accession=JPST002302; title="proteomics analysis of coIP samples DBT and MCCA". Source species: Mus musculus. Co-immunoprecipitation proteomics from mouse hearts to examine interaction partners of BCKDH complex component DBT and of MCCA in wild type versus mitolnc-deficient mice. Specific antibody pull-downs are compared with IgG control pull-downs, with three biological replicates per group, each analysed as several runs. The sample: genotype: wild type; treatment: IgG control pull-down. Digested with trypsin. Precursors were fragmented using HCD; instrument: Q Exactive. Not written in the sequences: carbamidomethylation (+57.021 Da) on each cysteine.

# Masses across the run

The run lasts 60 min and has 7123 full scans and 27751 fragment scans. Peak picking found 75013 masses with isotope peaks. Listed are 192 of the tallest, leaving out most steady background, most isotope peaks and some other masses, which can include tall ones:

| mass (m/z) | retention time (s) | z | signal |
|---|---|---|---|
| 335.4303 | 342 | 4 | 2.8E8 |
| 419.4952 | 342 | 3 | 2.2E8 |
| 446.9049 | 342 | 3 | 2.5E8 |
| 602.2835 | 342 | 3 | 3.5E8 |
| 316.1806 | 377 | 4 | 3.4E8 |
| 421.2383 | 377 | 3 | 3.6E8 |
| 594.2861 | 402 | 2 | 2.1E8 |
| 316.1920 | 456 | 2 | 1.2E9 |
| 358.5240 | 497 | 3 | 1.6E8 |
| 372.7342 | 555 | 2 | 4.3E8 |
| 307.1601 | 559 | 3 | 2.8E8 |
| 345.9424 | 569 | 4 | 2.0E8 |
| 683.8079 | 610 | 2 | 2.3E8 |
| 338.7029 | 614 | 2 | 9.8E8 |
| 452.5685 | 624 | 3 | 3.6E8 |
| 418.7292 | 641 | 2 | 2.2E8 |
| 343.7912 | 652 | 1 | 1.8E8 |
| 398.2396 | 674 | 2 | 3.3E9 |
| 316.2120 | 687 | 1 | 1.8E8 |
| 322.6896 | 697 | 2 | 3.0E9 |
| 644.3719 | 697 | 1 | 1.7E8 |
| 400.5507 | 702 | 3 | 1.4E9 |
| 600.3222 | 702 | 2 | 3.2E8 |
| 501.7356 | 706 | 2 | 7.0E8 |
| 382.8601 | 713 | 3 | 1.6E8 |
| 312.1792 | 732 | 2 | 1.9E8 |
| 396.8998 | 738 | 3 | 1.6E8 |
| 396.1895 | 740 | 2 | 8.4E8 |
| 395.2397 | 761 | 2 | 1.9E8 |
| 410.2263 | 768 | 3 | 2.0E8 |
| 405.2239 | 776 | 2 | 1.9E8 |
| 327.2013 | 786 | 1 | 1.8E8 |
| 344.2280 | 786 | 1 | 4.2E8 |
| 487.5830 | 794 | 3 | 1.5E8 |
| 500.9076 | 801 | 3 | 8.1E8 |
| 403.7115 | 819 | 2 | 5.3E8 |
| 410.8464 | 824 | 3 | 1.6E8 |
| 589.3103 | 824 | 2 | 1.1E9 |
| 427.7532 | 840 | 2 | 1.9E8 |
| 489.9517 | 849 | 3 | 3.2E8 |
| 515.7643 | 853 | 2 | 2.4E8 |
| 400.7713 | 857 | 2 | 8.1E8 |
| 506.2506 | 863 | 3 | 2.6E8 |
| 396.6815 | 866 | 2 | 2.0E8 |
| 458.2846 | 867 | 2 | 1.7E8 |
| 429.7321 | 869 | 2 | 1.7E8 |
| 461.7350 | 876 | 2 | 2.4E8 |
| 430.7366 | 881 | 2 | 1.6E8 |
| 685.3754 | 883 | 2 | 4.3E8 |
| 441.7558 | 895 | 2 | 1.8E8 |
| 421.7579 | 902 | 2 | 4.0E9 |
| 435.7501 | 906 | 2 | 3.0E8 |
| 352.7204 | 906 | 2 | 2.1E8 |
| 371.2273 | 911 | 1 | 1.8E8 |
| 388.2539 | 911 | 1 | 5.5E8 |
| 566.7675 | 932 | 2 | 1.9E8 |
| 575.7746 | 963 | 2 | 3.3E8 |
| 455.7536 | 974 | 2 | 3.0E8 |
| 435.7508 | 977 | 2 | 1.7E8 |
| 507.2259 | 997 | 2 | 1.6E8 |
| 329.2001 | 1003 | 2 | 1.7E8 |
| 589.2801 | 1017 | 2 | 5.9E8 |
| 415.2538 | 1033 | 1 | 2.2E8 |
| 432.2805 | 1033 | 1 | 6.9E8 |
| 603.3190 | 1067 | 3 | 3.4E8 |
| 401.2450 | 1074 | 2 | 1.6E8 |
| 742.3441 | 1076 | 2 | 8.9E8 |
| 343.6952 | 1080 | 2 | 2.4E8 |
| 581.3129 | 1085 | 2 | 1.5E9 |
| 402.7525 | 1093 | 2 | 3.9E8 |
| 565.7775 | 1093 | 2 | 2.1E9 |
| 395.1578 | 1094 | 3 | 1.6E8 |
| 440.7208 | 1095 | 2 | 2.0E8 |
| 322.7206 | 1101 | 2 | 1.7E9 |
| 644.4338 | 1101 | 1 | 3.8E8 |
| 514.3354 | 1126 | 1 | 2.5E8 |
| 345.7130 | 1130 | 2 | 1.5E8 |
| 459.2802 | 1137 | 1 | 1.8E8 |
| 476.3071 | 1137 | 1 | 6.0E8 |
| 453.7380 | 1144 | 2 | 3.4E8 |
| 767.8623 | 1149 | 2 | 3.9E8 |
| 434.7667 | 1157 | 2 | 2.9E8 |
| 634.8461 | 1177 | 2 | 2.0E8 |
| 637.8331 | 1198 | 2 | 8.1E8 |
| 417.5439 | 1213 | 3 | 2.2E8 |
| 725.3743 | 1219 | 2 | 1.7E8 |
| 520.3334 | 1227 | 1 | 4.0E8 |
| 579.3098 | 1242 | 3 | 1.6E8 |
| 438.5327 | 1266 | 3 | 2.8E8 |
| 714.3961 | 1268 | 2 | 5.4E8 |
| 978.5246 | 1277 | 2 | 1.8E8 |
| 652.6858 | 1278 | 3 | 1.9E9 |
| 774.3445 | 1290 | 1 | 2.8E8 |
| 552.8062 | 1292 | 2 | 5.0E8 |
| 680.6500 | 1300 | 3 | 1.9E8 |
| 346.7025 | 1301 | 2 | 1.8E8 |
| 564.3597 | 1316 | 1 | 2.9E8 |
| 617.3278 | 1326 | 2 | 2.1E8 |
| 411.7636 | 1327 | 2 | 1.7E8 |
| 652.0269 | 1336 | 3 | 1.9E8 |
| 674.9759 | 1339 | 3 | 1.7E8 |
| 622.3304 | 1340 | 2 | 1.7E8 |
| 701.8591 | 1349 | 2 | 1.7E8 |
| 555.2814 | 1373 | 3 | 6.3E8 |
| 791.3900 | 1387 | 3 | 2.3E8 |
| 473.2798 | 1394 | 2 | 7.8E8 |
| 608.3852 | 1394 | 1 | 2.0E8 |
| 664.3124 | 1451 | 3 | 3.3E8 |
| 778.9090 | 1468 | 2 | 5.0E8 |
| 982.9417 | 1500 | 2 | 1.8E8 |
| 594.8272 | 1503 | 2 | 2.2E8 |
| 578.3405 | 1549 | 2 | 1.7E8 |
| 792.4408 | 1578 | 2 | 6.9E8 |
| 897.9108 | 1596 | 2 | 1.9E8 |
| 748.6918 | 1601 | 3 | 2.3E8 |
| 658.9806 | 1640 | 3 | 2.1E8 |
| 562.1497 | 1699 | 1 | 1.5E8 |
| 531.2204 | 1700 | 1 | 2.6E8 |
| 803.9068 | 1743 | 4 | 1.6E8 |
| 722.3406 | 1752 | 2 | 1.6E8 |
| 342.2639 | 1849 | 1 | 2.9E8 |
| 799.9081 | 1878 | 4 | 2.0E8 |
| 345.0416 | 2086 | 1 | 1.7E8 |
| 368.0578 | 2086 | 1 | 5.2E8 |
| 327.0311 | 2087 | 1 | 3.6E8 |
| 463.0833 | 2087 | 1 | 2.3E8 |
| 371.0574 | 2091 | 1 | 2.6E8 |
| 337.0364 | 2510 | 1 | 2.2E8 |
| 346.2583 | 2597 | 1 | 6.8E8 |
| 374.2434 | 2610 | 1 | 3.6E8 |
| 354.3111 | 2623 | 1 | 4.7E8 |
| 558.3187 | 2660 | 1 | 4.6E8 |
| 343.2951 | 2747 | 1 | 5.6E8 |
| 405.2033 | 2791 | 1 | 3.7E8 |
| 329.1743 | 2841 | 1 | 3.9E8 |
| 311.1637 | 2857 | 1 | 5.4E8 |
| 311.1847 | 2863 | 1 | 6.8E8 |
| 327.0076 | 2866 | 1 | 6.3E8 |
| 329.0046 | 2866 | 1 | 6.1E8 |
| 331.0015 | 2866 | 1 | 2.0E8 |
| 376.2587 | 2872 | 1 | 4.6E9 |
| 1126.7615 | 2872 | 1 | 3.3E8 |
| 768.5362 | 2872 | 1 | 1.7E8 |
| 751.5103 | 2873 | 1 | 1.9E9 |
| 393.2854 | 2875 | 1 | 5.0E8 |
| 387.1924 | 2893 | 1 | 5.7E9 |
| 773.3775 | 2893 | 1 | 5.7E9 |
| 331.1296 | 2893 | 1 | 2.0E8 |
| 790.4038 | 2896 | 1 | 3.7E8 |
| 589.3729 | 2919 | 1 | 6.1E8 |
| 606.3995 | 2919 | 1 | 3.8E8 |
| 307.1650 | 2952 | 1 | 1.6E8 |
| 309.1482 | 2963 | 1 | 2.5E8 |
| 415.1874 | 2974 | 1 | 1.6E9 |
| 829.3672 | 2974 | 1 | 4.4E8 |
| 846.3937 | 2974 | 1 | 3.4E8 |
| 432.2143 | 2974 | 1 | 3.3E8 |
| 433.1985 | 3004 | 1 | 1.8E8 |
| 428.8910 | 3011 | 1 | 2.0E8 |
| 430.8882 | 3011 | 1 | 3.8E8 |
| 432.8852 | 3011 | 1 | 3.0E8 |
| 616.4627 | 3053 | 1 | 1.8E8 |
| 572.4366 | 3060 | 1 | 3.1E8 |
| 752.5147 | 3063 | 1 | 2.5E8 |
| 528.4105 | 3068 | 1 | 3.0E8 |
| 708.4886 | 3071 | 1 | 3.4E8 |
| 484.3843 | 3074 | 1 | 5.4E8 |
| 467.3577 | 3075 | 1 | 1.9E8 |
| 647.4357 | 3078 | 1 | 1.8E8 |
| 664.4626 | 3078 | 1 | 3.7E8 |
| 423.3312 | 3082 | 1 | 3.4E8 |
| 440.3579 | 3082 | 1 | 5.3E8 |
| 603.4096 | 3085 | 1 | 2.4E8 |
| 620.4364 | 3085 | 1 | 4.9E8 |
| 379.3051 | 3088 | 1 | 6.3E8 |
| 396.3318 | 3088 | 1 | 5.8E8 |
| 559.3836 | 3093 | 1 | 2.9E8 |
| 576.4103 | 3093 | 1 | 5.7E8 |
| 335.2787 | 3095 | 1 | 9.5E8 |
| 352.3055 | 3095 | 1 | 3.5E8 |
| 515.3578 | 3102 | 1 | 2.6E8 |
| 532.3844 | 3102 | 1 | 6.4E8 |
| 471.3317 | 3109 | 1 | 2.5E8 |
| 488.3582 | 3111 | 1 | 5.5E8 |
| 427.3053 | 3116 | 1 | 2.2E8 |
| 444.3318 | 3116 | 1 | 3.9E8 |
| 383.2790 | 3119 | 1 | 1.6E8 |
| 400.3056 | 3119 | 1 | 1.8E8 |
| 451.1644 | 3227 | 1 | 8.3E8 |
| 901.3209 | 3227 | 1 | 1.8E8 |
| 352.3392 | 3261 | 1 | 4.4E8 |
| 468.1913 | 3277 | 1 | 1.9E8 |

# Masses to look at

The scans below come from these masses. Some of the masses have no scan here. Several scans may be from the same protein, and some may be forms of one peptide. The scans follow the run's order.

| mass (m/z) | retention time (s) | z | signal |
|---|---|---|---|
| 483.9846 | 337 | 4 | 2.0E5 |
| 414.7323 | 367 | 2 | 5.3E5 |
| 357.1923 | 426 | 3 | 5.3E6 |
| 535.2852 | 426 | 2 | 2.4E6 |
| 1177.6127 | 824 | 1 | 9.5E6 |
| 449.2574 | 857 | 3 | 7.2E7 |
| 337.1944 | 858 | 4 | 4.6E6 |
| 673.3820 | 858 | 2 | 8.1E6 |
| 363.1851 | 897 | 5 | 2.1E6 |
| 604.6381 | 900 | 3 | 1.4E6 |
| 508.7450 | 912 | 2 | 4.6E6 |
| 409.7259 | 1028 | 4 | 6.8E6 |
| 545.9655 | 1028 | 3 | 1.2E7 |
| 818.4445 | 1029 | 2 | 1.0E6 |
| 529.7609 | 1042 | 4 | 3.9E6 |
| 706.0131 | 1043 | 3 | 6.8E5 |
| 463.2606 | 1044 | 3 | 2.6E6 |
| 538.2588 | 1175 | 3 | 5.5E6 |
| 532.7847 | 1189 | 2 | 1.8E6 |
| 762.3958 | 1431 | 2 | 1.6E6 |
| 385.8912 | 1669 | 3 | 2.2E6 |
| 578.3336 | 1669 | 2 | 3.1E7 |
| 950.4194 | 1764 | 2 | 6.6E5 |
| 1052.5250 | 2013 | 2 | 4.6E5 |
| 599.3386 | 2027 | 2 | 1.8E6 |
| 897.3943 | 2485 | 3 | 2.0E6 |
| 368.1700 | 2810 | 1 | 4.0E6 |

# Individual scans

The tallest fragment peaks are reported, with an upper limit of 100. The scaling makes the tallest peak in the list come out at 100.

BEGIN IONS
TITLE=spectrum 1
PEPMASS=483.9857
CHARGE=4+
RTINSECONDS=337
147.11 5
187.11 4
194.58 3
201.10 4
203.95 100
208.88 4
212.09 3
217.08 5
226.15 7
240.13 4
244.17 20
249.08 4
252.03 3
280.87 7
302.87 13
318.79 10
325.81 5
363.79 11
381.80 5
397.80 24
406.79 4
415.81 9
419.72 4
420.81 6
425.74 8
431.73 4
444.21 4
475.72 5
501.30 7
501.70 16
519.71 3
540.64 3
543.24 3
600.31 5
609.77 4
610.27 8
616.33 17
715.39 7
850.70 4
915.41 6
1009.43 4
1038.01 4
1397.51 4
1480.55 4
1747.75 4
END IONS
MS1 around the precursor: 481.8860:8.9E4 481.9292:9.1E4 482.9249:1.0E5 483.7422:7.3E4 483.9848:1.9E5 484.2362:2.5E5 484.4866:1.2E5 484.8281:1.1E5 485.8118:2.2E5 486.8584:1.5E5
Annotated peaks: 147.11 is y1, 244.17 is y2, 501.30 is y4, 616.33 is y5, 715.39 is y6, 600.31 is b5, 915.41 is b8, 609.77 is b11^2+, 226.15 is y2-18, 543.24 is b10-18^2+
Best hit: REGKEDEASTDVDEKPK
Estimated confidence: 0.90
Lower-ranked matches: nothing close

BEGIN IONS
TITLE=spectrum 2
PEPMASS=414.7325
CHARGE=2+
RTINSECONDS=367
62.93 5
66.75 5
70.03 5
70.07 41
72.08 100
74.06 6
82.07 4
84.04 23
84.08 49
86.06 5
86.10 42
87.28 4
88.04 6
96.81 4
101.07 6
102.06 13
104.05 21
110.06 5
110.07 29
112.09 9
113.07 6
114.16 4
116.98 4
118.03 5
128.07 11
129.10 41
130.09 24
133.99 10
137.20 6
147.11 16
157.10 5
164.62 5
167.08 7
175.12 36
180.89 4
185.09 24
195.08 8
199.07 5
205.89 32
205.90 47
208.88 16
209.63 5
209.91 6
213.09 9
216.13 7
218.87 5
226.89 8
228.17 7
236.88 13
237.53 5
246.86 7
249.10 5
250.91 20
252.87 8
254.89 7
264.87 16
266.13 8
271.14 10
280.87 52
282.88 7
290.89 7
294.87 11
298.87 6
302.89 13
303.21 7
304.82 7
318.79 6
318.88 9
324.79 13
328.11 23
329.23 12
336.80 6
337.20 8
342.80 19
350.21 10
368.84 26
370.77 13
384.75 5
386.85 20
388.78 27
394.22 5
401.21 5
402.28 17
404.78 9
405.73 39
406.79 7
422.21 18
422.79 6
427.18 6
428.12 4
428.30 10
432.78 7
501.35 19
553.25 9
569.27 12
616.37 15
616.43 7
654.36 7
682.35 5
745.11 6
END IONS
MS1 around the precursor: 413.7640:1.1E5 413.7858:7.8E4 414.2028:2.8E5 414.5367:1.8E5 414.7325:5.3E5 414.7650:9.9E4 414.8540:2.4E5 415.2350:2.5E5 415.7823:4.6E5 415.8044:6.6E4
Annotated peaks: 175.12 is y1, 303.21 is y2, 402.28 is y3, 501.35 is y4, 616.37 is y5, 337.20 is y6^2+, 213.09 is b2, 328.11 is b3, 427.18 is b4, 195.08 is b2-18, 128.07 is a1, 185.09 is a2, 405.73 is parent-18^2+, 72.08 is Imm-V, 84.04 is Imm-E-18, 84.08 is Imm-K-17, 88.04 is Imm-D, 102.06 is Imm-E, 112.09 is Imm-R-17
Best hit: (+26)-EGDVVKR
Estimated confidence: 0.65
Lower-ranked matches: nothing close

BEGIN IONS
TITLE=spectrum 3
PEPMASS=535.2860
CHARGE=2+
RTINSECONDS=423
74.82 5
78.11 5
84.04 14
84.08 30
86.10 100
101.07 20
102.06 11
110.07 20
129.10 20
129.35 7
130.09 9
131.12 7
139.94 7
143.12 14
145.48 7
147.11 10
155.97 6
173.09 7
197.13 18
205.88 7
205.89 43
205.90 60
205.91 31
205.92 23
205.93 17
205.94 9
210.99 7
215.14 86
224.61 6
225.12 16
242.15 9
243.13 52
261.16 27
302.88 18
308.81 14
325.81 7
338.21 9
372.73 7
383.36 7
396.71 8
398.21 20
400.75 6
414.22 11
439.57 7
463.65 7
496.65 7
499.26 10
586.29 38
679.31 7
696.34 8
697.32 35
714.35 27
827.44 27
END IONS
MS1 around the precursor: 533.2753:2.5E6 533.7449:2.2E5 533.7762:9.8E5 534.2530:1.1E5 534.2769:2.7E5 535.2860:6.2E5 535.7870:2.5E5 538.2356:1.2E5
Annotated peaks: 147.11 is y1, 261.16 is y2, 398.21 is y3, 499.26 is y4, 586.29 is y5, 714.35 is y6, 827.44 is y7, 414.22 is y7^2+, 243.13 is b2, 129.10 is y1-18, 130.09 is y1-17, 696.34 is y6-18, 697.32 is y6-17, 225.12 is b2-18, 338.21 is b3-18, 102.06 is a1, 215.14 is a2, 242.15 is int(LQ), 84.04 is Imm-E-18, 84.08 is Imm-K-17, 86.10 is Imm-L/I, 101.07 is Imm-Q, 110.07 is Imm-H
Best hit: ELLQSTHNK
Estimated confidence: 0.99
Lower-ranked matches: nothing close

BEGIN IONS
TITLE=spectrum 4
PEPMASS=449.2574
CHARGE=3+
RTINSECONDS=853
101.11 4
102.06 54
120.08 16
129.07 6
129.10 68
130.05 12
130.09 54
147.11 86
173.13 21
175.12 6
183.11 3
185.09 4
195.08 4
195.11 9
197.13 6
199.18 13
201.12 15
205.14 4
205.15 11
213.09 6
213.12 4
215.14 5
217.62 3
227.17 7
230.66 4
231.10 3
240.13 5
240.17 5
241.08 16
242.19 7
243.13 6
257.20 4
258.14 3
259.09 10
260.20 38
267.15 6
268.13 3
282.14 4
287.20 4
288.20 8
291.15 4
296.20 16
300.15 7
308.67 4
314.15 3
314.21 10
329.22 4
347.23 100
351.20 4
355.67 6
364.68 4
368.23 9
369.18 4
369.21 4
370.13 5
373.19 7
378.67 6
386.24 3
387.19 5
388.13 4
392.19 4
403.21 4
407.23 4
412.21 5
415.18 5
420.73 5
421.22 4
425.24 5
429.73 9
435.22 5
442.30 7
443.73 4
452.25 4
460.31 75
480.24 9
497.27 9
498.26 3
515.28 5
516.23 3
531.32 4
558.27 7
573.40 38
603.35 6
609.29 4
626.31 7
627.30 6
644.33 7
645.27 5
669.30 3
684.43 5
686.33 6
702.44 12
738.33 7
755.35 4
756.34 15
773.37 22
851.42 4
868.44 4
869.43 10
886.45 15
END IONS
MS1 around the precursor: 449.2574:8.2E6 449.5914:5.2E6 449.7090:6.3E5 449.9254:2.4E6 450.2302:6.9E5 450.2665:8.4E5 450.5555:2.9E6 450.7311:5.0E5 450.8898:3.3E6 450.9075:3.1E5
Annotated peaks: 147.11 is y1, 260.20 is y2, 347.23 is y3, 460.31 is y4, 230.66 is y4^2+, 573.40 is y5, 287.20 is y5^2+, 702.44 is y6, 257.20 is b2, 129.10 is b2^2+, 386.24 is b3, 515.28 is b4, 258.14 is b4^2+, 644.33 is b5, 773.37 is b6, 387.19 is b6^2+, 886.45 is b7, 443.73 is b7^2+, 130.09 is y1-17, 242.19 is y2-18, 329.22 is y3-18, 442.30 is y4-18, 684.43 is y6-18, 240.17 is b2-17, 368.23 is b3-18, 369.21 is b3-17, 497.27 is b4-18, 498.26 is b4-17, 626.31 is b5-18, 627.30 is b5-17, 314.15 is b5-17^2+, 755.35 is b6-18, 756.34 is b6-17, 378.67 is b6-17^2+, 868.44 is b7-18, 869.43 is b7-17, 101.11 is a1, 173.13 is int(IS-28), 183.11 is int(IS-18), 199.18 is int(LI-28), 201.12 is int(IS), 215.14 is int(EL-28), 227.17 is int(LI), 231.10 is int(EE-28), 241.08 is int(EE-18), 243.13 is int(EL), 259.09 is int(EE), 296.20 is int(LIS-18), 314.21 is int(LIS), 370.13 is int(EEE-18), 388.13 is int(EEE), 516.23 is int(KEEE), 102.06 is Imm-E
Best hit: KKEEEELISLK
Estimated confidence: 0.99
Lower-ranked matches: nothing close

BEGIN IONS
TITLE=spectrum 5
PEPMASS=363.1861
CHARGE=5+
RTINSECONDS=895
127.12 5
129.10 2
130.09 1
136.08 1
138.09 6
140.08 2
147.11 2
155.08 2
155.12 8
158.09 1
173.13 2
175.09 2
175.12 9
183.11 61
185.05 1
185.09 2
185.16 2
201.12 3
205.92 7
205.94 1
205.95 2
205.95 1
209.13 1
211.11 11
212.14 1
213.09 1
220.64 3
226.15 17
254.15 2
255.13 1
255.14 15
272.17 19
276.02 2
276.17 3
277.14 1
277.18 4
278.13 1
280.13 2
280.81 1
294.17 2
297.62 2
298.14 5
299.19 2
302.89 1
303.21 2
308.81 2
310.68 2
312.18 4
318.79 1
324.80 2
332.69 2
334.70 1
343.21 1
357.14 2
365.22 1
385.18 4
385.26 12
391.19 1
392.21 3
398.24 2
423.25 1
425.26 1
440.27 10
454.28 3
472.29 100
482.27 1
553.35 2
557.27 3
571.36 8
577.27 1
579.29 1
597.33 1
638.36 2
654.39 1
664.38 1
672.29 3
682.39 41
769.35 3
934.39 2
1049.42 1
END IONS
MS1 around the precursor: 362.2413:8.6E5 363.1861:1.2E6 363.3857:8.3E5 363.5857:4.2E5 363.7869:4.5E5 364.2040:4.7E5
Annotated peaks: 147.11 is y1, 303.21 is y2, 440.27 is y3, 220.64 is y3^2+, 277.18 is y4^2+, 334.70 is y5^2+, 392.21 is y6^2+, 129.10 is y1-18, 130.09 is y1-17, 423.25 is y3-17
Best hit: IPDGERVDFDDIHRK
Estimated confidence: 0.90
Lower-ranked matches: nothing close

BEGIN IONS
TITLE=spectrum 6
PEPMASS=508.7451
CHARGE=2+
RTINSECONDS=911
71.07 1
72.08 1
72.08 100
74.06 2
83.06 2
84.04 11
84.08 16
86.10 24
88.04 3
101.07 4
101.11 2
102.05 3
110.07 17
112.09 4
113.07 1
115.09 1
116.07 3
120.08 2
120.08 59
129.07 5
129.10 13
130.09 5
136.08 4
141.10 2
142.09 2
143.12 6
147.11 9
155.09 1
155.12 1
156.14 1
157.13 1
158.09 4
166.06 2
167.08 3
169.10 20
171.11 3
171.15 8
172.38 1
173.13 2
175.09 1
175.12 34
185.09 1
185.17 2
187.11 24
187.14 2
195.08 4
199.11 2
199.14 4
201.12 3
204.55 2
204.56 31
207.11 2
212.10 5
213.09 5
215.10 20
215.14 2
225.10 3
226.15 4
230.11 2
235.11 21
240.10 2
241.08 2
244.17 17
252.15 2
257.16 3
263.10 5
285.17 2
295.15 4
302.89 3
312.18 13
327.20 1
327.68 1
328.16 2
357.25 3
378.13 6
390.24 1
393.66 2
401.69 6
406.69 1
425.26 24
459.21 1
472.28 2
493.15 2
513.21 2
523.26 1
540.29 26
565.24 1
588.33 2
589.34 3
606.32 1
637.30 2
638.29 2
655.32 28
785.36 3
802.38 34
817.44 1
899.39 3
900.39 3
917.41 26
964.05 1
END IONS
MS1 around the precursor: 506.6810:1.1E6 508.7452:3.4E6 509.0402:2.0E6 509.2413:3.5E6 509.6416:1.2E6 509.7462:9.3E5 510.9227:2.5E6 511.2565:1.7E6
Annotated peaks: 175.12 is y1, 312.18 is y2, 425.26 is y3, 540.29 is y4, 655.32 is y5, 328.16 is y5^2+, 802.38 is y6, 401.69 is y6^2+, 917.41 is y7, 459.21 is y7^2+, 215.10 is b2, 158.09 is y1-17, 295.15 is y2-17, 523.26 is y4-17, 637.30 is y5-18, 638.29 is y5-17, 785.36 is y6-17, 899.39 is y7-18, 900.39 is y7-17, 187.11 is a2, 235.11 is int(DF-28), 263.10 is int(DF), 378.13 is int(DFD), 493.15 is int(DFDD), 72.08 is Imm-V, 86.10 is Imm-L/I, 88.04 is Imm-D, 110.07 is Imm-H, 112.09 is Imm-R-17, 120.08 is Imm-F
Best hit: VDFDDIHR
Estimated confidence: 0.99
Lower-ranked matches: nothing close

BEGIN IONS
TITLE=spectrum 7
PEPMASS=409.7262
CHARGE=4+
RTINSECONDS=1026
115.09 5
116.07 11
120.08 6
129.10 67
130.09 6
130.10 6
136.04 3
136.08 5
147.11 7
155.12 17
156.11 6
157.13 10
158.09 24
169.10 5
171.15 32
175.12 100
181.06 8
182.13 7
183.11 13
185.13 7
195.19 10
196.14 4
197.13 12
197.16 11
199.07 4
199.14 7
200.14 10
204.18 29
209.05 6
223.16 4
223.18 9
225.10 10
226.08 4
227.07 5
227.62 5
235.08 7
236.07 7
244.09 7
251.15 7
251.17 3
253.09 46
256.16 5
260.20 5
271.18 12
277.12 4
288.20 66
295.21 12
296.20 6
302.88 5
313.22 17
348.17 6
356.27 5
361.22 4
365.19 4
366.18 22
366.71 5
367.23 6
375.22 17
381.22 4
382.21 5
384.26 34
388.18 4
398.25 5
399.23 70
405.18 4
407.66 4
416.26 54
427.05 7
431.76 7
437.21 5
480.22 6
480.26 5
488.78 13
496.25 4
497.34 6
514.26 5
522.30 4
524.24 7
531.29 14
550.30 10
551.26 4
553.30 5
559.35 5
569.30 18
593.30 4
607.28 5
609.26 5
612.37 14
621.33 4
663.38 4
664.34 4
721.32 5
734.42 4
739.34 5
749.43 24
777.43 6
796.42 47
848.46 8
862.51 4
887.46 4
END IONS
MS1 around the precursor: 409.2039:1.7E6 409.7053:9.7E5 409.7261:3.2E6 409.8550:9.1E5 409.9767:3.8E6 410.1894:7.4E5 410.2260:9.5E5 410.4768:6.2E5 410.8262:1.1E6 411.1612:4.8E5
Annotated peaks: 175.12 is y1, 288.20 is y2, 416.26 is y3, 531.29 is y4, 887.46 is y7, 200.14 is b2, 313.22 is b3, 384.26 is b4, 497.34 is b5, 612.37 is b6, 749.43 is b7, 375.22 is b7^2+, 862.51 is b8, 431.76 is b8^2+, 488.78 is b9^2+, 553.30 is b10^2+, 158.09 is y1-17, 271.18 is y2-17, 398.25 is y3-18, 399.23 is y3-17, 514.26 is y4-17, 182.13 is b2-18, 183.11 is b2-17, 295.21 is b3-18, 296.20 is b3-17, 367.23 is b4-17, 366.71 is b7-17^2+, 356.27 is a4, 157.13 is int(AL-28), 185.13 is int(AL), 223.16 is int(HL-28), 225.10 is int(DH-28), 226.08 is int(NE-18), 244.09 is int(NE), 251.15 is int(HL), 253.09 is int(DH), 256.16 is int(ALA), 365.19 is int(HLN), 366.18 is int(IDH), 437.21 is int(AIDH), 480.22 is int(DHLN)
Best hit: KALAIDHLNEDQLR
Estimated confidence: 0.99
Lower-ranked matches: nothing close

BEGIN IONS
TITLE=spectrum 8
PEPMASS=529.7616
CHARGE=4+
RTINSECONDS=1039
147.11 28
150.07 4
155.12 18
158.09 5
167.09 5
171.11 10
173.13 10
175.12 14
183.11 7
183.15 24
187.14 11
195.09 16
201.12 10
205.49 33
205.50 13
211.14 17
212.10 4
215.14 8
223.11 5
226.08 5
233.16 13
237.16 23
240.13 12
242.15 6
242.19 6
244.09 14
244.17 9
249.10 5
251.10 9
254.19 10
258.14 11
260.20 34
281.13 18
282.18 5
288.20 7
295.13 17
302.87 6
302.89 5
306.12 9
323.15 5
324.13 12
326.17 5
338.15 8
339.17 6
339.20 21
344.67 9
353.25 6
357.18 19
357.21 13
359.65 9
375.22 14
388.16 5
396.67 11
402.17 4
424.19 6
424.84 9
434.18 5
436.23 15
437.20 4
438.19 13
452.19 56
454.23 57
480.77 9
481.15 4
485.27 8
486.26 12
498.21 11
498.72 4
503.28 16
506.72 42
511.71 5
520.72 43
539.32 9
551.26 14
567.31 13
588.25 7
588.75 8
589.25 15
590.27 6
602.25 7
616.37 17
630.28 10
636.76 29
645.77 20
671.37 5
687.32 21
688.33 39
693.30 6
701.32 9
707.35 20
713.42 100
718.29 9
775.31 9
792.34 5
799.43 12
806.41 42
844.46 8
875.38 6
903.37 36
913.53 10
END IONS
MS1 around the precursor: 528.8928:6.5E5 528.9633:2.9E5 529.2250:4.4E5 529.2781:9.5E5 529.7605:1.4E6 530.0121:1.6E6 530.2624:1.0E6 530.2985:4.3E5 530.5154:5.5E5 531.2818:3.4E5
Annotated peaks: 147.11 is y1, 260.20 is y2, 375.22 is y3, 503.28 is y4, 616.37 is y5, 713.42 is y6, 357.21 is y6^2+, 913.53 is y8, 671.37 is y11^2+, 195.09 is b2, 324.13 is b3, 452.19 is b4, 589.25 is b5, 295.13 is b5^2+, 718.29 is b6, 359.65 is b6^2+, 775.31 is b7, 388.16 is b7^2+, 903.37 is b8, 520.72 is b9^2+, 602.25 is b10^2+, 645.77 is b11^2+, 242.19 is y2-18, 485.27 is y4-18, 486.26 is y4-17, 306.12 is b3-18, 434.18 is b4-18, 511.71 is b9-18^2+, 636.76 is b11-18^2+, 693.30 is b12-18^2+, 167.09 is a2, 424.19 is a4, 875.38 is a8, 173.13 is int(SI-28), 183.11 is int(SI-18), 183.15 is int(IP-28), 201.12 is int(SI), 211.14 is int(IP), 223.11 is int(YS-28), 242.15 is int(LQ), 244.09 is int(QD), 251.10 is int(YS), 323.15 is int(GQH), 339.20 is int(PLQ), 357.18 is int(LQD), 454.23 is int(PLQD), 567.31 is int(PLQDL)
Best hit: HGEQHEGQHYSIPLQDLK
Estimated confidence: 0.99
Lower-ranked matches: nothing close

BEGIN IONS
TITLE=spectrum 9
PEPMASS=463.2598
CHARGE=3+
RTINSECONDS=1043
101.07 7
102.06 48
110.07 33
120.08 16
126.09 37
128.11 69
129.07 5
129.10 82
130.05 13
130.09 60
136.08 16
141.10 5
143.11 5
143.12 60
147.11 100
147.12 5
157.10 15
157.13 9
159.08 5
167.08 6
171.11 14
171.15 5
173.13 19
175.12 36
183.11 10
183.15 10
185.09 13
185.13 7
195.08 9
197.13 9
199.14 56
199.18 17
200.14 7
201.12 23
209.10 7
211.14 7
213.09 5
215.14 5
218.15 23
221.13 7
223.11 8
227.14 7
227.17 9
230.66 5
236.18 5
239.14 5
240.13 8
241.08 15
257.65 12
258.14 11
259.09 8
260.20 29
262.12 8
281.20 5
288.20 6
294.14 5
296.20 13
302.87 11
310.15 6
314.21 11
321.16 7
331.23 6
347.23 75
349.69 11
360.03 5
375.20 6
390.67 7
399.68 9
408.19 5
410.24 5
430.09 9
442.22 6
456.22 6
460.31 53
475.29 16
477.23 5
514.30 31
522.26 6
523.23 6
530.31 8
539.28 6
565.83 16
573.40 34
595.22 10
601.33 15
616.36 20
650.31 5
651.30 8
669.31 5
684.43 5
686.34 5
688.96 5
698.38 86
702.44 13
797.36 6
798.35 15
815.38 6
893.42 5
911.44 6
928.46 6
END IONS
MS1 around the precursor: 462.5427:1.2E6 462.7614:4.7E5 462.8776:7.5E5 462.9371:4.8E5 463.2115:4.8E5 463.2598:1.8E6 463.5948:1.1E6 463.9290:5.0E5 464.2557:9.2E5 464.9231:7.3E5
Annotated peaks: no assignments
Best hit: no peptide assigned

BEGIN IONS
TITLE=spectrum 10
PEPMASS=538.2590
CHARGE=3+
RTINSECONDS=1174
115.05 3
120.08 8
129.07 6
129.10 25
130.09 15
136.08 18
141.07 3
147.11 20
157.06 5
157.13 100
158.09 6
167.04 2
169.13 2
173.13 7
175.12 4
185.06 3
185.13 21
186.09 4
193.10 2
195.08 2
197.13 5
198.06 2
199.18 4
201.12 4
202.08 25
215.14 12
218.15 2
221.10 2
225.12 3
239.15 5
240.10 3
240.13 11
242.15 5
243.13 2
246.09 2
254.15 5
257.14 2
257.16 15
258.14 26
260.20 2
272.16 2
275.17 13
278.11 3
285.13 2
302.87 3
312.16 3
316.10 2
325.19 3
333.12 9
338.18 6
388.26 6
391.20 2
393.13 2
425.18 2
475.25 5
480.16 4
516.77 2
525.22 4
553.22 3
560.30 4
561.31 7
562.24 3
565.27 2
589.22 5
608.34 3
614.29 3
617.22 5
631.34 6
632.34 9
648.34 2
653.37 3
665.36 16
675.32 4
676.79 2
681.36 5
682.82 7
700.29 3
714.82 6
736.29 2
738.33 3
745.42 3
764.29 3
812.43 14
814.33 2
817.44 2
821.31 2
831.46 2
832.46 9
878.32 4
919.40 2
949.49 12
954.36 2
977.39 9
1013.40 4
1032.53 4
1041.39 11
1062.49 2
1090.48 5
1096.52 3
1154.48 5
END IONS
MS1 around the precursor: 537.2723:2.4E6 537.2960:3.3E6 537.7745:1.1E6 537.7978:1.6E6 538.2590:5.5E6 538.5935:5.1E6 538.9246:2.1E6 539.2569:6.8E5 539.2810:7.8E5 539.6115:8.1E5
Annotated peaks: 147.11 is y1, 275.17 is y2, 388.26 is y3, 608.34 is y5, 665.36 is y6, 812.43 is y7, 949.49 is y8, 475.25 is y8^2+, 1096.52 is y9, 614.29 is y10^2+, 714.82 is y12^2+, 185.13 is b2, 272.16 is b3, 129.10 is y1-18, 130.09 is y1-17, 257.16 is y2-18, 258.14 is y2-17, 648.34 is y6-17, 1032.53 is y9-64, 682.82 is y12-64^2+, 254.15 is b3-18, 157.13 is a2, 115.05 is int(GG), 173.13 is int(LS-28), 201.12 is int(LS), 202.08 is int(SN), 242.15 is int(IQ), 246.09 is int(NM), 257.14 is int(HF-28), 278.11 is int(GGY), 285.13 is int(HF), 333.12 is int(SNM), 391.20 is int(GGYI), 393.13 is int(NMM(ox)), 425.18 is int(FGGY), 480.16 is int(SNMM(ox)), 120.08 is Imm-F, 136.08 is Imm-Y
Best hit: ALSNMM(ox)HFGGYIQK
Estimated confidence: 0.85
Lower-ranked matches: ALSNM(ox)MHFGGYIQK, 0.10
Localization is not certain.

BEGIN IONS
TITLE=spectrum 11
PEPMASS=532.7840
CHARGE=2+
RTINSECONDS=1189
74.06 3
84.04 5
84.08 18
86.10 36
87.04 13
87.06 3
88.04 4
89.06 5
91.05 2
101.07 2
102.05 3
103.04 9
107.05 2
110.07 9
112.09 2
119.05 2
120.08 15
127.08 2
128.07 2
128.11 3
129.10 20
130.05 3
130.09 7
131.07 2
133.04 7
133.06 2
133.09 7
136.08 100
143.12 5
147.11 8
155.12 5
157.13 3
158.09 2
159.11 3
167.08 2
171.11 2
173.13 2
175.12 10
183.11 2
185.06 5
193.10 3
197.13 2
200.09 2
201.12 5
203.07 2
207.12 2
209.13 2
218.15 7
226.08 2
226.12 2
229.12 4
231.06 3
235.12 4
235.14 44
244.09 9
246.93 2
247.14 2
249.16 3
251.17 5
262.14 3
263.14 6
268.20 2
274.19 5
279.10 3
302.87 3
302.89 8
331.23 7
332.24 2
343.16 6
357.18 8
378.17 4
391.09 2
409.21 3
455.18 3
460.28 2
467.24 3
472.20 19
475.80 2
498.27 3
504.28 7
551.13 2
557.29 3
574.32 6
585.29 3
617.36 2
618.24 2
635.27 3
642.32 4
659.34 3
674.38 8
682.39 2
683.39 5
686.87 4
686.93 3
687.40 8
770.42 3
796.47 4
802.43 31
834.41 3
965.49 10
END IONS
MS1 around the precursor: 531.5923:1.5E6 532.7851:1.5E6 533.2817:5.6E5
Annotated peaks: 147.11 is y1, 218.15 is y2, 331.23 is y3, 460.28 is y4, 574.32 is y5, 687.40 is y6, 802.43 is y7, 965.49 is y8, 263.14 is b2, 378.17 is b3, 129.10 is y1-18, 130.09 is y1-17, 201.12 is y2-17, 557.29 is y5-17, 235.14 is a2, 226.08 is int(NE-18), 229.12 is int(DL), 244.09 is int(NE), 279.10 is int(YD), 343.16 is int(DLN), 357.18 is int(LNE), 472.20 is int(DLNE), 84.04 is Imm-E-18, 84.08 is Imm-K-17, 86.10 is Imm-L/I, 87.06 is Imm-N, 88.04 is Imm-D, 102.05 is Imm-E, 136.08 is Imm-Y
Best hit: VYDLNEIAK
Estimated confidence: 0.99
Lower-ranked matches: nothing close

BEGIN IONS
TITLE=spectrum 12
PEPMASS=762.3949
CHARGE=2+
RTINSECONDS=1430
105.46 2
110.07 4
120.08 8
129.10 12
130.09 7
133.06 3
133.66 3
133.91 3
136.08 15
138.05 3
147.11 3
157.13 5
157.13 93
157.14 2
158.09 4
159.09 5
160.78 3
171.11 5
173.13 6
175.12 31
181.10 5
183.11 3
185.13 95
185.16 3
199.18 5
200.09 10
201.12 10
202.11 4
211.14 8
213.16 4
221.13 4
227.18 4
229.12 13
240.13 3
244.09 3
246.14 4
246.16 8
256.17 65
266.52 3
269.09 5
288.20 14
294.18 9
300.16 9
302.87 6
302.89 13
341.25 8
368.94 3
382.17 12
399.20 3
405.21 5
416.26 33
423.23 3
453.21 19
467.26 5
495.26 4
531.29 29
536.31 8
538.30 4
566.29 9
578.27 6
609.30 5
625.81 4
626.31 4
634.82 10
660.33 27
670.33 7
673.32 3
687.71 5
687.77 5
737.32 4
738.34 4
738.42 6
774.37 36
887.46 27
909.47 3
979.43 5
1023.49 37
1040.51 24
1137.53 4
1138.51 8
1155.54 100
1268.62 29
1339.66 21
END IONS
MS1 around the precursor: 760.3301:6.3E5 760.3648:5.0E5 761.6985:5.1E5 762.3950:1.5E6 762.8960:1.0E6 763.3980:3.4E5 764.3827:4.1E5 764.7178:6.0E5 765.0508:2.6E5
Relative to scan 7, the neutral mass is about 112.10 Da lighter. Recurring here: that scan's y1, y2, y3, y4 and y7.
Annotated peaks: 175.12 is y1, 288.20 is y2, 416.26 is y3, 531.29 is y4, 660.33 is y5, 774.37 is y6, 887.46 is y7, 1040.51 is y8, 1155.54 is y9, 578.27 is y9^2+, 1268.62 is y10, 634.82 is y10^2+, 1339.66 is y11, 670.33 is y11^2+, 185.13 is b2, 256.17 is b3, 158.09 is y1-17, 1023.49 is y8-17, 1137.53 is y9-18, 1138.51 is y9-17, 625.81 is y10-18^2+, 626.31 is y10-17^2+, 157.13 is a2, 201.12 is int(ID-28), 229.12 is int(ID), 244.09 is int(NE), 269.09 is int(DH(ox)), 300.16 is int(AID), 382.17 is int(IDH(ox)), 453.21 is int(AIDH(ox)), 495.26 is int(IDH(ox)L), 110.07 is Imm-H
Best hit: ALAIDH(ox)LNEDQLR
Estimated confidence: 0.90
Lower-ranked matches: nothing close

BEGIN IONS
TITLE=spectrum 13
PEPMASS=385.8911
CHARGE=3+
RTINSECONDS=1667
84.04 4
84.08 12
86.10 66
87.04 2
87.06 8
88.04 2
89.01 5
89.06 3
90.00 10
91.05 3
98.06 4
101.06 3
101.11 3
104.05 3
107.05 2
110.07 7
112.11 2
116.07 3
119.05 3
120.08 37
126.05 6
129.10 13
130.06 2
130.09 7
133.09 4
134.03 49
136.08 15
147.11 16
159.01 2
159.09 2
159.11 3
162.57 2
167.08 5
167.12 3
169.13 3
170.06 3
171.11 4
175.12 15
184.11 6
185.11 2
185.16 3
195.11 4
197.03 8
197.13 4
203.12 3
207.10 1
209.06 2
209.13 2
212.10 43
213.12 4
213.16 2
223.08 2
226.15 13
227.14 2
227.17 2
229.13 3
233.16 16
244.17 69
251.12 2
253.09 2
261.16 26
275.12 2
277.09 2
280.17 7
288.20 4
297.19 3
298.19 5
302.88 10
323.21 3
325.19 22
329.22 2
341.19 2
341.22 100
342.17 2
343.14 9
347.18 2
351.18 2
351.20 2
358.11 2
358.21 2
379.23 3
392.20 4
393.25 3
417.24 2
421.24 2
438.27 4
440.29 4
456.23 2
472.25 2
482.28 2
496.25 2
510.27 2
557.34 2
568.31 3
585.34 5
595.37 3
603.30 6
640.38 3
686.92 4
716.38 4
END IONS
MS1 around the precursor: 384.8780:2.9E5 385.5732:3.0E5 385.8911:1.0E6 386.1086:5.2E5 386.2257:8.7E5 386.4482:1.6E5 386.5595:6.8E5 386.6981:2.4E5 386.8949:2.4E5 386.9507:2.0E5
Annotated peaks: 147.11 is y1, 244.17 is y2, 341.22 is y3, 171.11 is y3^2+, 440.29 is y4, 261.16 is b2, 392.20 is b3, 603.30 is b5, 716.38 is b6, 129.10 is y1-18, 130.09 is y1-17, 226.15 is y2-18, 227.14 is y2-17, 323.21 is y3-18, 233.16 is a2, 167.12 is int(PP-28), 169.13 is int(VP-28), 184.11 is int(PN-28), 185.16 is int(LV-28), 195.11 is int(PP), 197.13 is int(VP), 212.10 is int(PN), 213.16 is int(LV), 325.19 is int(PNL), 343.14 is int(MPN), 456.23 is int(MPNL), 84.08 is Imm-K-17, 86.10 is Imm-L/I, 87.06 is Imm-N, 101.11 is Imm-K, 104.05 is Imm-M, 120.08 is Imm-F
Best hit: LFMPNLVPPK
Estimated confidence: 0.99
Lower-ranked matches: nothing close

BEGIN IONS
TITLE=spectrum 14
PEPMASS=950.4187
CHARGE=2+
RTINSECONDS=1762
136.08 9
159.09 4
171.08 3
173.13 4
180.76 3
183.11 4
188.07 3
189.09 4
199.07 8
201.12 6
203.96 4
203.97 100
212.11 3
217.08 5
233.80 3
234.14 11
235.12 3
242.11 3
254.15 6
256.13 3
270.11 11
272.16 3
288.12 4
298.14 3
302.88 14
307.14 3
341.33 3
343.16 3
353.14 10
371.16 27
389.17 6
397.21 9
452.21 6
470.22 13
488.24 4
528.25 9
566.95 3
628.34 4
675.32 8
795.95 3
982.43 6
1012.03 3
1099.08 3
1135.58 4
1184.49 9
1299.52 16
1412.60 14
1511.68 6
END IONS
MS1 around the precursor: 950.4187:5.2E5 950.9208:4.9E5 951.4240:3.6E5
Annotated peaks: 234.14 is y2, 397.21 is y3, 528.25 is y4, 675.32 is y5, 982.43 is y8, 1184.49 is y10, 1299.52 is y11, 1412.60 is y12, 1511.68 is y13, 217.08 is b2, 288.12 is b3, 389.17 is b4, 488.24 is b5, 199.07 is b2-18, 270.11 is b3-18, 371.16 is b4-18, 470.22 is b5-18, 189.09 is a2, 173.13 is int(TV-28), 183.11 is int(TV-18), 201.12 is int(TV), 254.15 is int(ATV-18), 272.16 is int(ATV), 136.08 is Imm-Y
Best hit: N(deam)TATVLDSDGSYFMYSK
Estimated confidence: 0.98
Lower-ranked matches: nothing close

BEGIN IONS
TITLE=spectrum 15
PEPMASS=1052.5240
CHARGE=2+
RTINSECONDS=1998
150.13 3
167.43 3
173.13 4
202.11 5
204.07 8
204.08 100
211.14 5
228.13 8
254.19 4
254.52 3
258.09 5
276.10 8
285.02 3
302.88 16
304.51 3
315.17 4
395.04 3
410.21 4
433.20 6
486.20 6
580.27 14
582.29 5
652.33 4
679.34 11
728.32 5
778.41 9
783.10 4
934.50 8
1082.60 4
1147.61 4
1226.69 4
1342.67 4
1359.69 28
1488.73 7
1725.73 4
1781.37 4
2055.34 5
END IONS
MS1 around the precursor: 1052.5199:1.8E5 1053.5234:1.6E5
Annotated peaks: 433.20 is y4, 580.27 is y5, 679.34 is y6, 778.41 is y7, 934.50 is y9, 1147.61 is y11, 1359.69 is y13, 1488.73 is y14, 276.10 is b3, 1342.67 is y13-17, 258.09 is b3-18, 486.20 is b5-17, 728.32 is b7-17, 315.17 is int(SLN), 582.29 is int(PDNVGV)
Best hit: GMSLNLEPDNVGVVVFGNDK
Estimated confidence: 0.90
Lower-ranked matches: nothing close

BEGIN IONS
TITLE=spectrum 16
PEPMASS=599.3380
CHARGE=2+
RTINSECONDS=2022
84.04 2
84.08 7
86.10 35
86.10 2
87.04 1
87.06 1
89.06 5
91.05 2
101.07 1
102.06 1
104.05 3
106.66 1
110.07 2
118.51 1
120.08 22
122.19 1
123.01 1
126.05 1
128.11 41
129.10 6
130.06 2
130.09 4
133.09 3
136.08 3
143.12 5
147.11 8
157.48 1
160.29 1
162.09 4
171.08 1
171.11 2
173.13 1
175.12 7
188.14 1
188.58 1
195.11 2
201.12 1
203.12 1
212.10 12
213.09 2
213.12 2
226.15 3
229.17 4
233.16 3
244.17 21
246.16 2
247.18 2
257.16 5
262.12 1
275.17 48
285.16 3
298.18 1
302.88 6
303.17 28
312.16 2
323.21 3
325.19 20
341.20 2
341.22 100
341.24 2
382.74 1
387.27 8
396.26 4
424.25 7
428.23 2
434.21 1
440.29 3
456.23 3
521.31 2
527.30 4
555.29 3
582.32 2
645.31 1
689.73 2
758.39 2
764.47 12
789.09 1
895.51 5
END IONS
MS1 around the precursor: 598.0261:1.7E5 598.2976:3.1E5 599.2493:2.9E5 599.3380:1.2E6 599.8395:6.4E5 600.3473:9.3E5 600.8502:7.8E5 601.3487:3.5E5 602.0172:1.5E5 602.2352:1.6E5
Compared with scan 13, the neutral mass is about 42.01 Da heavier. Recurring here: that scan's y1, y2, y3 and y4. Moved by the same mass: scan 13's b2 to 303.17, b3 to 434.21, b5 to 645.31, b6 to 758.39.
Annotated peaks: 147.11 is y1, 244.17 is y2, 341.22 is y3, 440.29 is y4, 764.47 is y7, 382.74 is y7^2+, 895.51 is y8, 303.17 is b2, 434.21 is b3, 645.31 is b5, 758.39 is b6, 129.10 is y1-18, 130.09 is y1-17, 226.15 is y2-18, 323.21 is y3-18, 285.16 is b2-18, 128.11 is a1, 275.17 is a2, 195.11 is int(PP), 212.10 is int(PN), 325.19 is int(PNL), 424.25 is int(PNLV), 456.23 is int(MPNL), 521.31 is int(PNLVP), 84.08 is Imm-K-17, 86.10 is Imm-L/I, 87.06 is Imm-N, 104.05 is Imm-M, 120.08 is Imm-F
Best hit: (ac)-LFMPNLVPPK
Estimated confidence: 0.85
Lower-ranked matches: nothing close

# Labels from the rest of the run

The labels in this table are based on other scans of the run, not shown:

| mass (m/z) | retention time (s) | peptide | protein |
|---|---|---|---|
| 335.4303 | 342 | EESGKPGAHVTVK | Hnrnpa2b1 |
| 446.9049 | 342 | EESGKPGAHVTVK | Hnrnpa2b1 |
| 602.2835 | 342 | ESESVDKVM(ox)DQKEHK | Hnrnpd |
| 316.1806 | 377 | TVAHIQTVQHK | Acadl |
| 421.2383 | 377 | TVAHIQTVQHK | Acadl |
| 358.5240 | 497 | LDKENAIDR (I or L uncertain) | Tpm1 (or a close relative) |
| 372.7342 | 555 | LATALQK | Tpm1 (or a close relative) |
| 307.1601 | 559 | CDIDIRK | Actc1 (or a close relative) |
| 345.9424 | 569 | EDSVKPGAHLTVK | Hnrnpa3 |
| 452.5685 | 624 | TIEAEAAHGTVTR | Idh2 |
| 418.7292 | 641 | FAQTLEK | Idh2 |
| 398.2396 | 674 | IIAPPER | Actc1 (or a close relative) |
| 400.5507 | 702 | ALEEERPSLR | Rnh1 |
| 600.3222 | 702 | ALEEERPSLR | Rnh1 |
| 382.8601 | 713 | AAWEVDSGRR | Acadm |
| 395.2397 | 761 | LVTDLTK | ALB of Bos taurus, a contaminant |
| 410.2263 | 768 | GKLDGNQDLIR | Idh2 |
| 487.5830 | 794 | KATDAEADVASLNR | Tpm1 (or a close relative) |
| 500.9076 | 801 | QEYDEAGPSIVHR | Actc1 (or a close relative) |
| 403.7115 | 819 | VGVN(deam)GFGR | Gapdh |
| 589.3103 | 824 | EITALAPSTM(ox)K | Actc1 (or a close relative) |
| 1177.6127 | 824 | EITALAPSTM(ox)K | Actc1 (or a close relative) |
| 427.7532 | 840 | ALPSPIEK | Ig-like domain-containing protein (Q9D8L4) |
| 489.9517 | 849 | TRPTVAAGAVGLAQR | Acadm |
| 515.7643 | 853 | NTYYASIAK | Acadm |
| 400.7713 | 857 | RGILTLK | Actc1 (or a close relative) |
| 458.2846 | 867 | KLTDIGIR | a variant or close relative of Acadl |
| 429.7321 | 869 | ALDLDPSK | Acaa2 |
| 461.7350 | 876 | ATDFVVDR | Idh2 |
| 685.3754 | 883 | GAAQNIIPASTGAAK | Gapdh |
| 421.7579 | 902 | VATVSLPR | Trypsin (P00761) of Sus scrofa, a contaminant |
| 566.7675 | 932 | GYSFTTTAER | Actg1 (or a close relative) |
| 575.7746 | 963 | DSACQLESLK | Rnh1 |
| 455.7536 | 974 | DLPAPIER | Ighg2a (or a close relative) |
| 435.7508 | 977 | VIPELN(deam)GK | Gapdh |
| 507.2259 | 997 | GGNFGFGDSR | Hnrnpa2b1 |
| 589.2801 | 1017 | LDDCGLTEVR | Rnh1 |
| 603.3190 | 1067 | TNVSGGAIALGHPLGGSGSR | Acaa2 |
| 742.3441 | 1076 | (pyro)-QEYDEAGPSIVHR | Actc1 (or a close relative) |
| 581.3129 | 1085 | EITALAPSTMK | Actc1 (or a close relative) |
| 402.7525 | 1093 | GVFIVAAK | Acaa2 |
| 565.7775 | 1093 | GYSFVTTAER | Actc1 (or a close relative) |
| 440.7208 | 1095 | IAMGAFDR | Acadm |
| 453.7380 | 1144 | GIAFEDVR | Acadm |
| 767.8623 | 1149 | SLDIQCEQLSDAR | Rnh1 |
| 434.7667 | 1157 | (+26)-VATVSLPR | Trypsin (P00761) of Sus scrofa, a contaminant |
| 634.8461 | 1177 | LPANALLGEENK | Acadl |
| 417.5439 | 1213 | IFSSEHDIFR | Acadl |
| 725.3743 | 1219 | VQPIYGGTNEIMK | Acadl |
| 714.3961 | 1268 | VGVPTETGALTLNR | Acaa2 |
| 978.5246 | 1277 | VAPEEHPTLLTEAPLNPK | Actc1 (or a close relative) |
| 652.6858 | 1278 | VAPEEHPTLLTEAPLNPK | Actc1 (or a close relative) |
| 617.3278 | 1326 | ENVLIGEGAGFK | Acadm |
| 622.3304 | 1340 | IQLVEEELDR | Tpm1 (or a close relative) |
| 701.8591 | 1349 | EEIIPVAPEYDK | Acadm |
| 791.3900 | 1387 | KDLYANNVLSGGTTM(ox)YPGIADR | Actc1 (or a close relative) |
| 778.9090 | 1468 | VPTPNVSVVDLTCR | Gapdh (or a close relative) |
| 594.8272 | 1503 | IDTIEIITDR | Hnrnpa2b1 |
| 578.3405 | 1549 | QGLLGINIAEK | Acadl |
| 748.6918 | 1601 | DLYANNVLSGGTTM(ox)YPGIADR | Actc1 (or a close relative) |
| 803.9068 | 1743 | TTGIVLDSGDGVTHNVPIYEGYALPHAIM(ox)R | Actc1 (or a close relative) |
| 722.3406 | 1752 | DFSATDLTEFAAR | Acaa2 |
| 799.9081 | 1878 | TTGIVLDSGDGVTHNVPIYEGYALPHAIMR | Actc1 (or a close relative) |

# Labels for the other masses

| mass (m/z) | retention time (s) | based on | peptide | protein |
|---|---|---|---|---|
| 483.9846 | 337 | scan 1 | REGKEDEASTDVDEKPK | Slc16a1 |
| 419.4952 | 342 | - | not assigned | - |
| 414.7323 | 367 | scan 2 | (+26)-EGDVVKR (uncertain) | Atp5f1a, if the peptide is right |
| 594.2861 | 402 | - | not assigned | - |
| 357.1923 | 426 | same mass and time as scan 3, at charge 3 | ELLQSTHNK | Dap3 |
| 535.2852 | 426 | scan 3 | ELLQSTHNK | Dap3 |
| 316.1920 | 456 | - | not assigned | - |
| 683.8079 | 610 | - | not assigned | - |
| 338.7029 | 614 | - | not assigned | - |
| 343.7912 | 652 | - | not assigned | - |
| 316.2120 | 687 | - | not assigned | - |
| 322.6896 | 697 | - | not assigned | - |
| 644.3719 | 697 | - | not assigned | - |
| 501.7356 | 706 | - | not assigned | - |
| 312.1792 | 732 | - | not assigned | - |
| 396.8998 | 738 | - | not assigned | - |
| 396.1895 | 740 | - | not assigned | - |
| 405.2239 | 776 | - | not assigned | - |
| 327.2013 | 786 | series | probably an ethoxylated polymer, in a series 44.026 Da apart in neutral mass | - |
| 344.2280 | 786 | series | probably an ethoxylated polymer, in a series 44.026 Da apart in neutral mass | - |
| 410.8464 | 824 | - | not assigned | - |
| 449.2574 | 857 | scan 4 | KKEEEELISLK | Tnnt2 |
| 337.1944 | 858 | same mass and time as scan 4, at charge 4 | KKEEEELISLK | Tnnt2 |
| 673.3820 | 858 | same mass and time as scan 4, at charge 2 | KKEEEELISLK | Tnnt2 |
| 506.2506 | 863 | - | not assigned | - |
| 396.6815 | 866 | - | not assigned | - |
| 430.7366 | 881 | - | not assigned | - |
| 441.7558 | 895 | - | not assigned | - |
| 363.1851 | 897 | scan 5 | IPDGERVDFDDIHRK | Tnnt2 |
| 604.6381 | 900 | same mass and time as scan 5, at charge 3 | IPDGERVDFDDIHRK | Tnnt2 |
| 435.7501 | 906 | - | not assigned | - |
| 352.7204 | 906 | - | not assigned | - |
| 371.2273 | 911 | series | probably an ethoxylated polymer, in a series 44.026 Da apart in neutral mass | - |
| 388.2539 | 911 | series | probably an ethoxylated polymer, in a series 44.026 Da apart in neutral mass | - |
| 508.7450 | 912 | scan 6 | VDFDDIHR | Tnnt2 (or a close relative) |
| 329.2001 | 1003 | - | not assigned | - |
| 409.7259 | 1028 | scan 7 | KALAIDHLNEDQLR | Tnnt2 |
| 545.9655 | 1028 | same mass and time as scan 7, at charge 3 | KALAIDHLNEDQLR | Tnnt2 |
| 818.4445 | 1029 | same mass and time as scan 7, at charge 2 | KALAIDHLNEDQLR | Tnnt2 |
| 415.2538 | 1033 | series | probably an ethoxylated polymer, in a series 44.026 Da apart in neutral mass | - |
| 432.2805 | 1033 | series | probably an ethoxylated polymer, in a series 44.026 Da apart in neutral mass | - |
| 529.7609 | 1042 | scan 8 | HGEQHEGQHYSIPLQDLK | Dap3 |
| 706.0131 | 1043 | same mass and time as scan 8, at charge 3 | HGEQHEGQHYSIPLQDLK | Dap3 |
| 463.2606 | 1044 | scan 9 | not assigned | - |
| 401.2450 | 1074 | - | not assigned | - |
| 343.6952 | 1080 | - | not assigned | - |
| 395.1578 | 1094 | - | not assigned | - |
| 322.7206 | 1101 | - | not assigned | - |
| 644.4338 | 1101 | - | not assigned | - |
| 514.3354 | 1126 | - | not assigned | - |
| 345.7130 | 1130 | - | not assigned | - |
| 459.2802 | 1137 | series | probably an ethoxylated polymer, in a series 44.026 Da apart in neutral mass | - |
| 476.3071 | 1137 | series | probably an ethoxylated polymer, in a series 44.026 Da apart in neutral mass | - |
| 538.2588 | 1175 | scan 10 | ALSNMM(ox)HFGGYIQK (site uncertain) | Tnnt2 |
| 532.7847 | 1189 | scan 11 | VYDLNEIAK | Ester hydrolase C11orf54 homolog (Q91V76) |
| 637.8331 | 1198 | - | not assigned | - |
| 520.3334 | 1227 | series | probably an ethoxylated polymer, in a series 44.026 Da apart in neutral mass | - |
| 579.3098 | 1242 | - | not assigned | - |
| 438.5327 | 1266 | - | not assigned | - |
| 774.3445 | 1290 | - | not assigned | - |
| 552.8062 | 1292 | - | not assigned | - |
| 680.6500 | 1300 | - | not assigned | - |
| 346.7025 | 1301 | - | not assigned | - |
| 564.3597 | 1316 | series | probably an ethoxylated polymer, in a series 44.026 Da apart in neutral mass | - |
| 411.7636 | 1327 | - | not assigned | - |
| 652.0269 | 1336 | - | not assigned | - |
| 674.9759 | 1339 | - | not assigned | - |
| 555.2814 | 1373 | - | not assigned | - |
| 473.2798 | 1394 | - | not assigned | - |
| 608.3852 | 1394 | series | probably an ethoxylated polymer, in a series 44.026 Da apart in neutral mass | - |
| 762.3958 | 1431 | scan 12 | ALAIDH(ox)LNEDQLR | Tnnt2 |
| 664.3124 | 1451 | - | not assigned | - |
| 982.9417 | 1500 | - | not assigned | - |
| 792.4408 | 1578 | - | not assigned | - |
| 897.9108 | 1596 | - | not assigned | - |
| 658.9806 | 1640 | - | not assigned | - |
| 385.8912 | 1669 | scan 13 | LFMPNLVPPK | Tnnt2 |
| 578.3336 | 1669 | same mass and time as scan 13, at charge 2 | LFMPNLVPPK | Tnnt2 |
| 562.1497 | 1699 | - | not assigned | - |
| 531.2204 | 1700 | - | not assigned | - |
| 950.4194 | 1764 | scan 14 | N(deam)TATVLDSDGSYFMYSK | Ig-like domain-containing protein (Q9D8L4) |
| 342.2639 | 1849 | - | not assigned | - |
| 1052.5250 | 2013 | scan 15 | GMSLNLEPDNVGVVVFGNDK | Atp5f1a |
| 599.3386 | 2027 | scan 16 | (ac)-LFMPNLVPPK | Tnnt2 |
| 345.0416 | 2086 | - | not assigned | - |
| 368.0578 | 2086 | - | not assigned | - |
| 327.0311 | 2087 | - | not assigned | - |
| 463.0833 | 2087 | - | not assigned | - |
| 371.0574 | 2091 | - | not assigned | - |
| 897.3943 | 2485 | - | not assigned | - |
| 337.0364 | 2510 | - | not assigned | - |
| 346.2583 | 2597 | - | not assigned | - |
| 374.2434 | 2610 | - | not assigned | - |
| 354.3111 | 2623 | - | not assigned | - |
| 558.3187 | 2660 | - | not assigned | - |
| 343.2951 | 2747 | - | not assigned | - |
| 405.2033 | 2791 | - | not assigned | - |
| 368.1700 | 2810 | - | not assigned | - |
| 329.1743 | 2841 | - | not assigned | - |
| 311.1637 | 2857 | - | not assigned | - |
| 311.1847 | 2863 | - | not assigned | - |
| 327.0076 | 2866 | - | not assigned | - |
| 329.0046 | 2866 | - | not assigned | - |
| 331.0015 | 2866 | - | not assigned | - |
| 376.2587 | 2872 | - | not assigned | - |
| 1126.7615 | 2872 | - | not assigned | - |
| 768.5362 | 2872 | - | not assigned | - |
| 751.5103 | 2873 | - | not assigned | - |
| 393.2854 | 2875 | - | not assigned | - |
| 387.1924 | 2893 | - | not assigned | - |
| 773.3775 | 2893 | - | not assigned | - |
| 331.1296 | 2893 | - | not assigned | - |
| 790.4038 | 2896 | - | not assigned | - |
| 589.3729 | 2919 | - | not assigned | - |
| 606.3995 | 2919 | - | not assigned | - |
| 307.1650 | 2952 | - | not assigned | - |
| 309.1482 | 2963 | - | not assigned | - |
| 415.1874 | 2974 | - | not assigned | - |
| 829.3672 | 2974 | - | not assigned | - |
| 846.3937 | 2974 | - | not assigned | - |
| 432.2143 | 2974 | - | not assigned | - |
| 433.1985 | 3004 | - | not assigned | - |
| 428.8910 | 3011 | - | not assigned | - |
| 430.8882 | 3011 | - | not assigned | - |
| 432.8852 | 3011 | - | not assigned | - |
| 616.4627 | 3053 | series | probably an ethoxylated polymer, in a series 44.026 Da apart in neutral mass | - |
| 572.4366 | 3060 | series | probably an ethoxylated polymer, in a series 44.026 Da apart in neutral mass | - |
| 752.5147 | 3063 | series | probably an ethoxylated polymer, in a series 44.026 Da apart in neutral mass | - |
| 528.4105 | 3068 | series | probably an ethoxylated polymer, in a series 44.026 Da apart in neutral mass | - |
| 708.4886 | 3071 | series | probably an ethoxylated polymer, in a series 44.026 Da apart in neutral mass | - |
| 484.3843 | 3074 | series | probably an ethoxylated polymer, in a series 44.026 Da apart in neutral mass | - |
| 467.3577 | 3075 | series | probably an ethoxylated polymer, in a series 44.026 Da apart in neutral mass | - |
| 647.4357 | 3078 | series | probably an ethoxylated polymer, in a series 44.026 Da apart in neutral mass | - |
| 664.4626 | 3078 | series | probably an ethoxylated polymer, in a series 44.026 Da apart in neutral mass | - |
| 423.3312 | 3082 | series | probably an ethoxylated polymer, in a series 44.026 Da apart in neutral mass | - |
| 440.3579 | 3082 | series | probably an ethoxylated polymer, in a series 44.026 Da apart in neutral mass | - |
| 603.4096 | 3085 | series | probably an ethoxylated polymer, in a series 44.026 Da apart in neutral mass | - |
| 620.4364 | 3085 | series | probably an ethoxylated polymer, in a series 44.026 Da apart in neutral mass | - |
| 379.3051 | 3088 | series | probably an ethoxylated polymer, in a series 44.026 Da apart in neutral mass | - |
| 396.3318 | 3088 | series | probably an ethoxylated polymer, in a series 44.026 Da apart in neutral mass | - |
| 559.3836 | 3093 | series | probably an ethoxylated polymer, in a series 44.026 Da apart in neutral mass | - |
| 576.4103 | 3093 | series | probably an ethoxylated polymer, in a series 44.026 Da apart in neutral mass | - |
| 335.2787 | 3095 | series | probably an ethoxylated polymer, in a series 44.026 Da apart in neutral mass | - |
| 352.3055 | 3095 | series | probably an ethoxylated polymer, in a series 44.026 Da apart in neutral mass | - |
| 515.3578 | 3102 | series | probably an ethoxylated polymer, in a series 44.026 Da apart in neutral mass | - |
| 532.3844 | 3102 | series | probably an ethoxylated polymer, in a series 44.026 Da apart in neutral mass | - |
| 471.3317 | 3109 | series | probably an ethoxylated polymer, in a series 44.026 Da apart in neutral mass | - |
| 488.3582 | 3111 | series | probably an ethoxylated polymer, in a series 44.026 Da apart in neutral mass | - |
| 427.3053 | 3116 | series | probably an ethoxylated polymer, in a series 44.026 Da apart in neutral mass | - |
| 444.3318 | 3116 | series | probably an ethoxylated polymer, in a series 44.026 Da apart in neutral mass | - |
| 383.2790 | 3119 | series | probably an ethoxylated polymer, in a series 44.026 Da apart in neutral mass | - |
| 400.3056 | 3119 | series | probably an ethoxylated polymer, in a series 44.026 Da apart in neutral mass | - |
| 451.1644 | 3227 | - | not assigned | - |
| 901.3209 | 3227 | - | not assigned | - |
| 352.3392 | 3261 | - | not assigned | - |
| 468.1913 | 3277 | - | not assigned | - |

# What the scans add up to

- Scans 3 and 8: 2 peptides of Small ribosomal subunit protein mS29 (Dap3, Q9ER88). These scans cover residues 52-69 and 160-168 of its 391 residues.
- Scans 4, 5, 6, 7, 10, 12, 13 and 16: 7 peptides of Troponin T, cardiac muscle (Tnnt2, P50752). These scans cover residues 82-106, 127-137, 190-203 and 230-243 of its 301 residues. 1 of the peptides could also come from a close relative.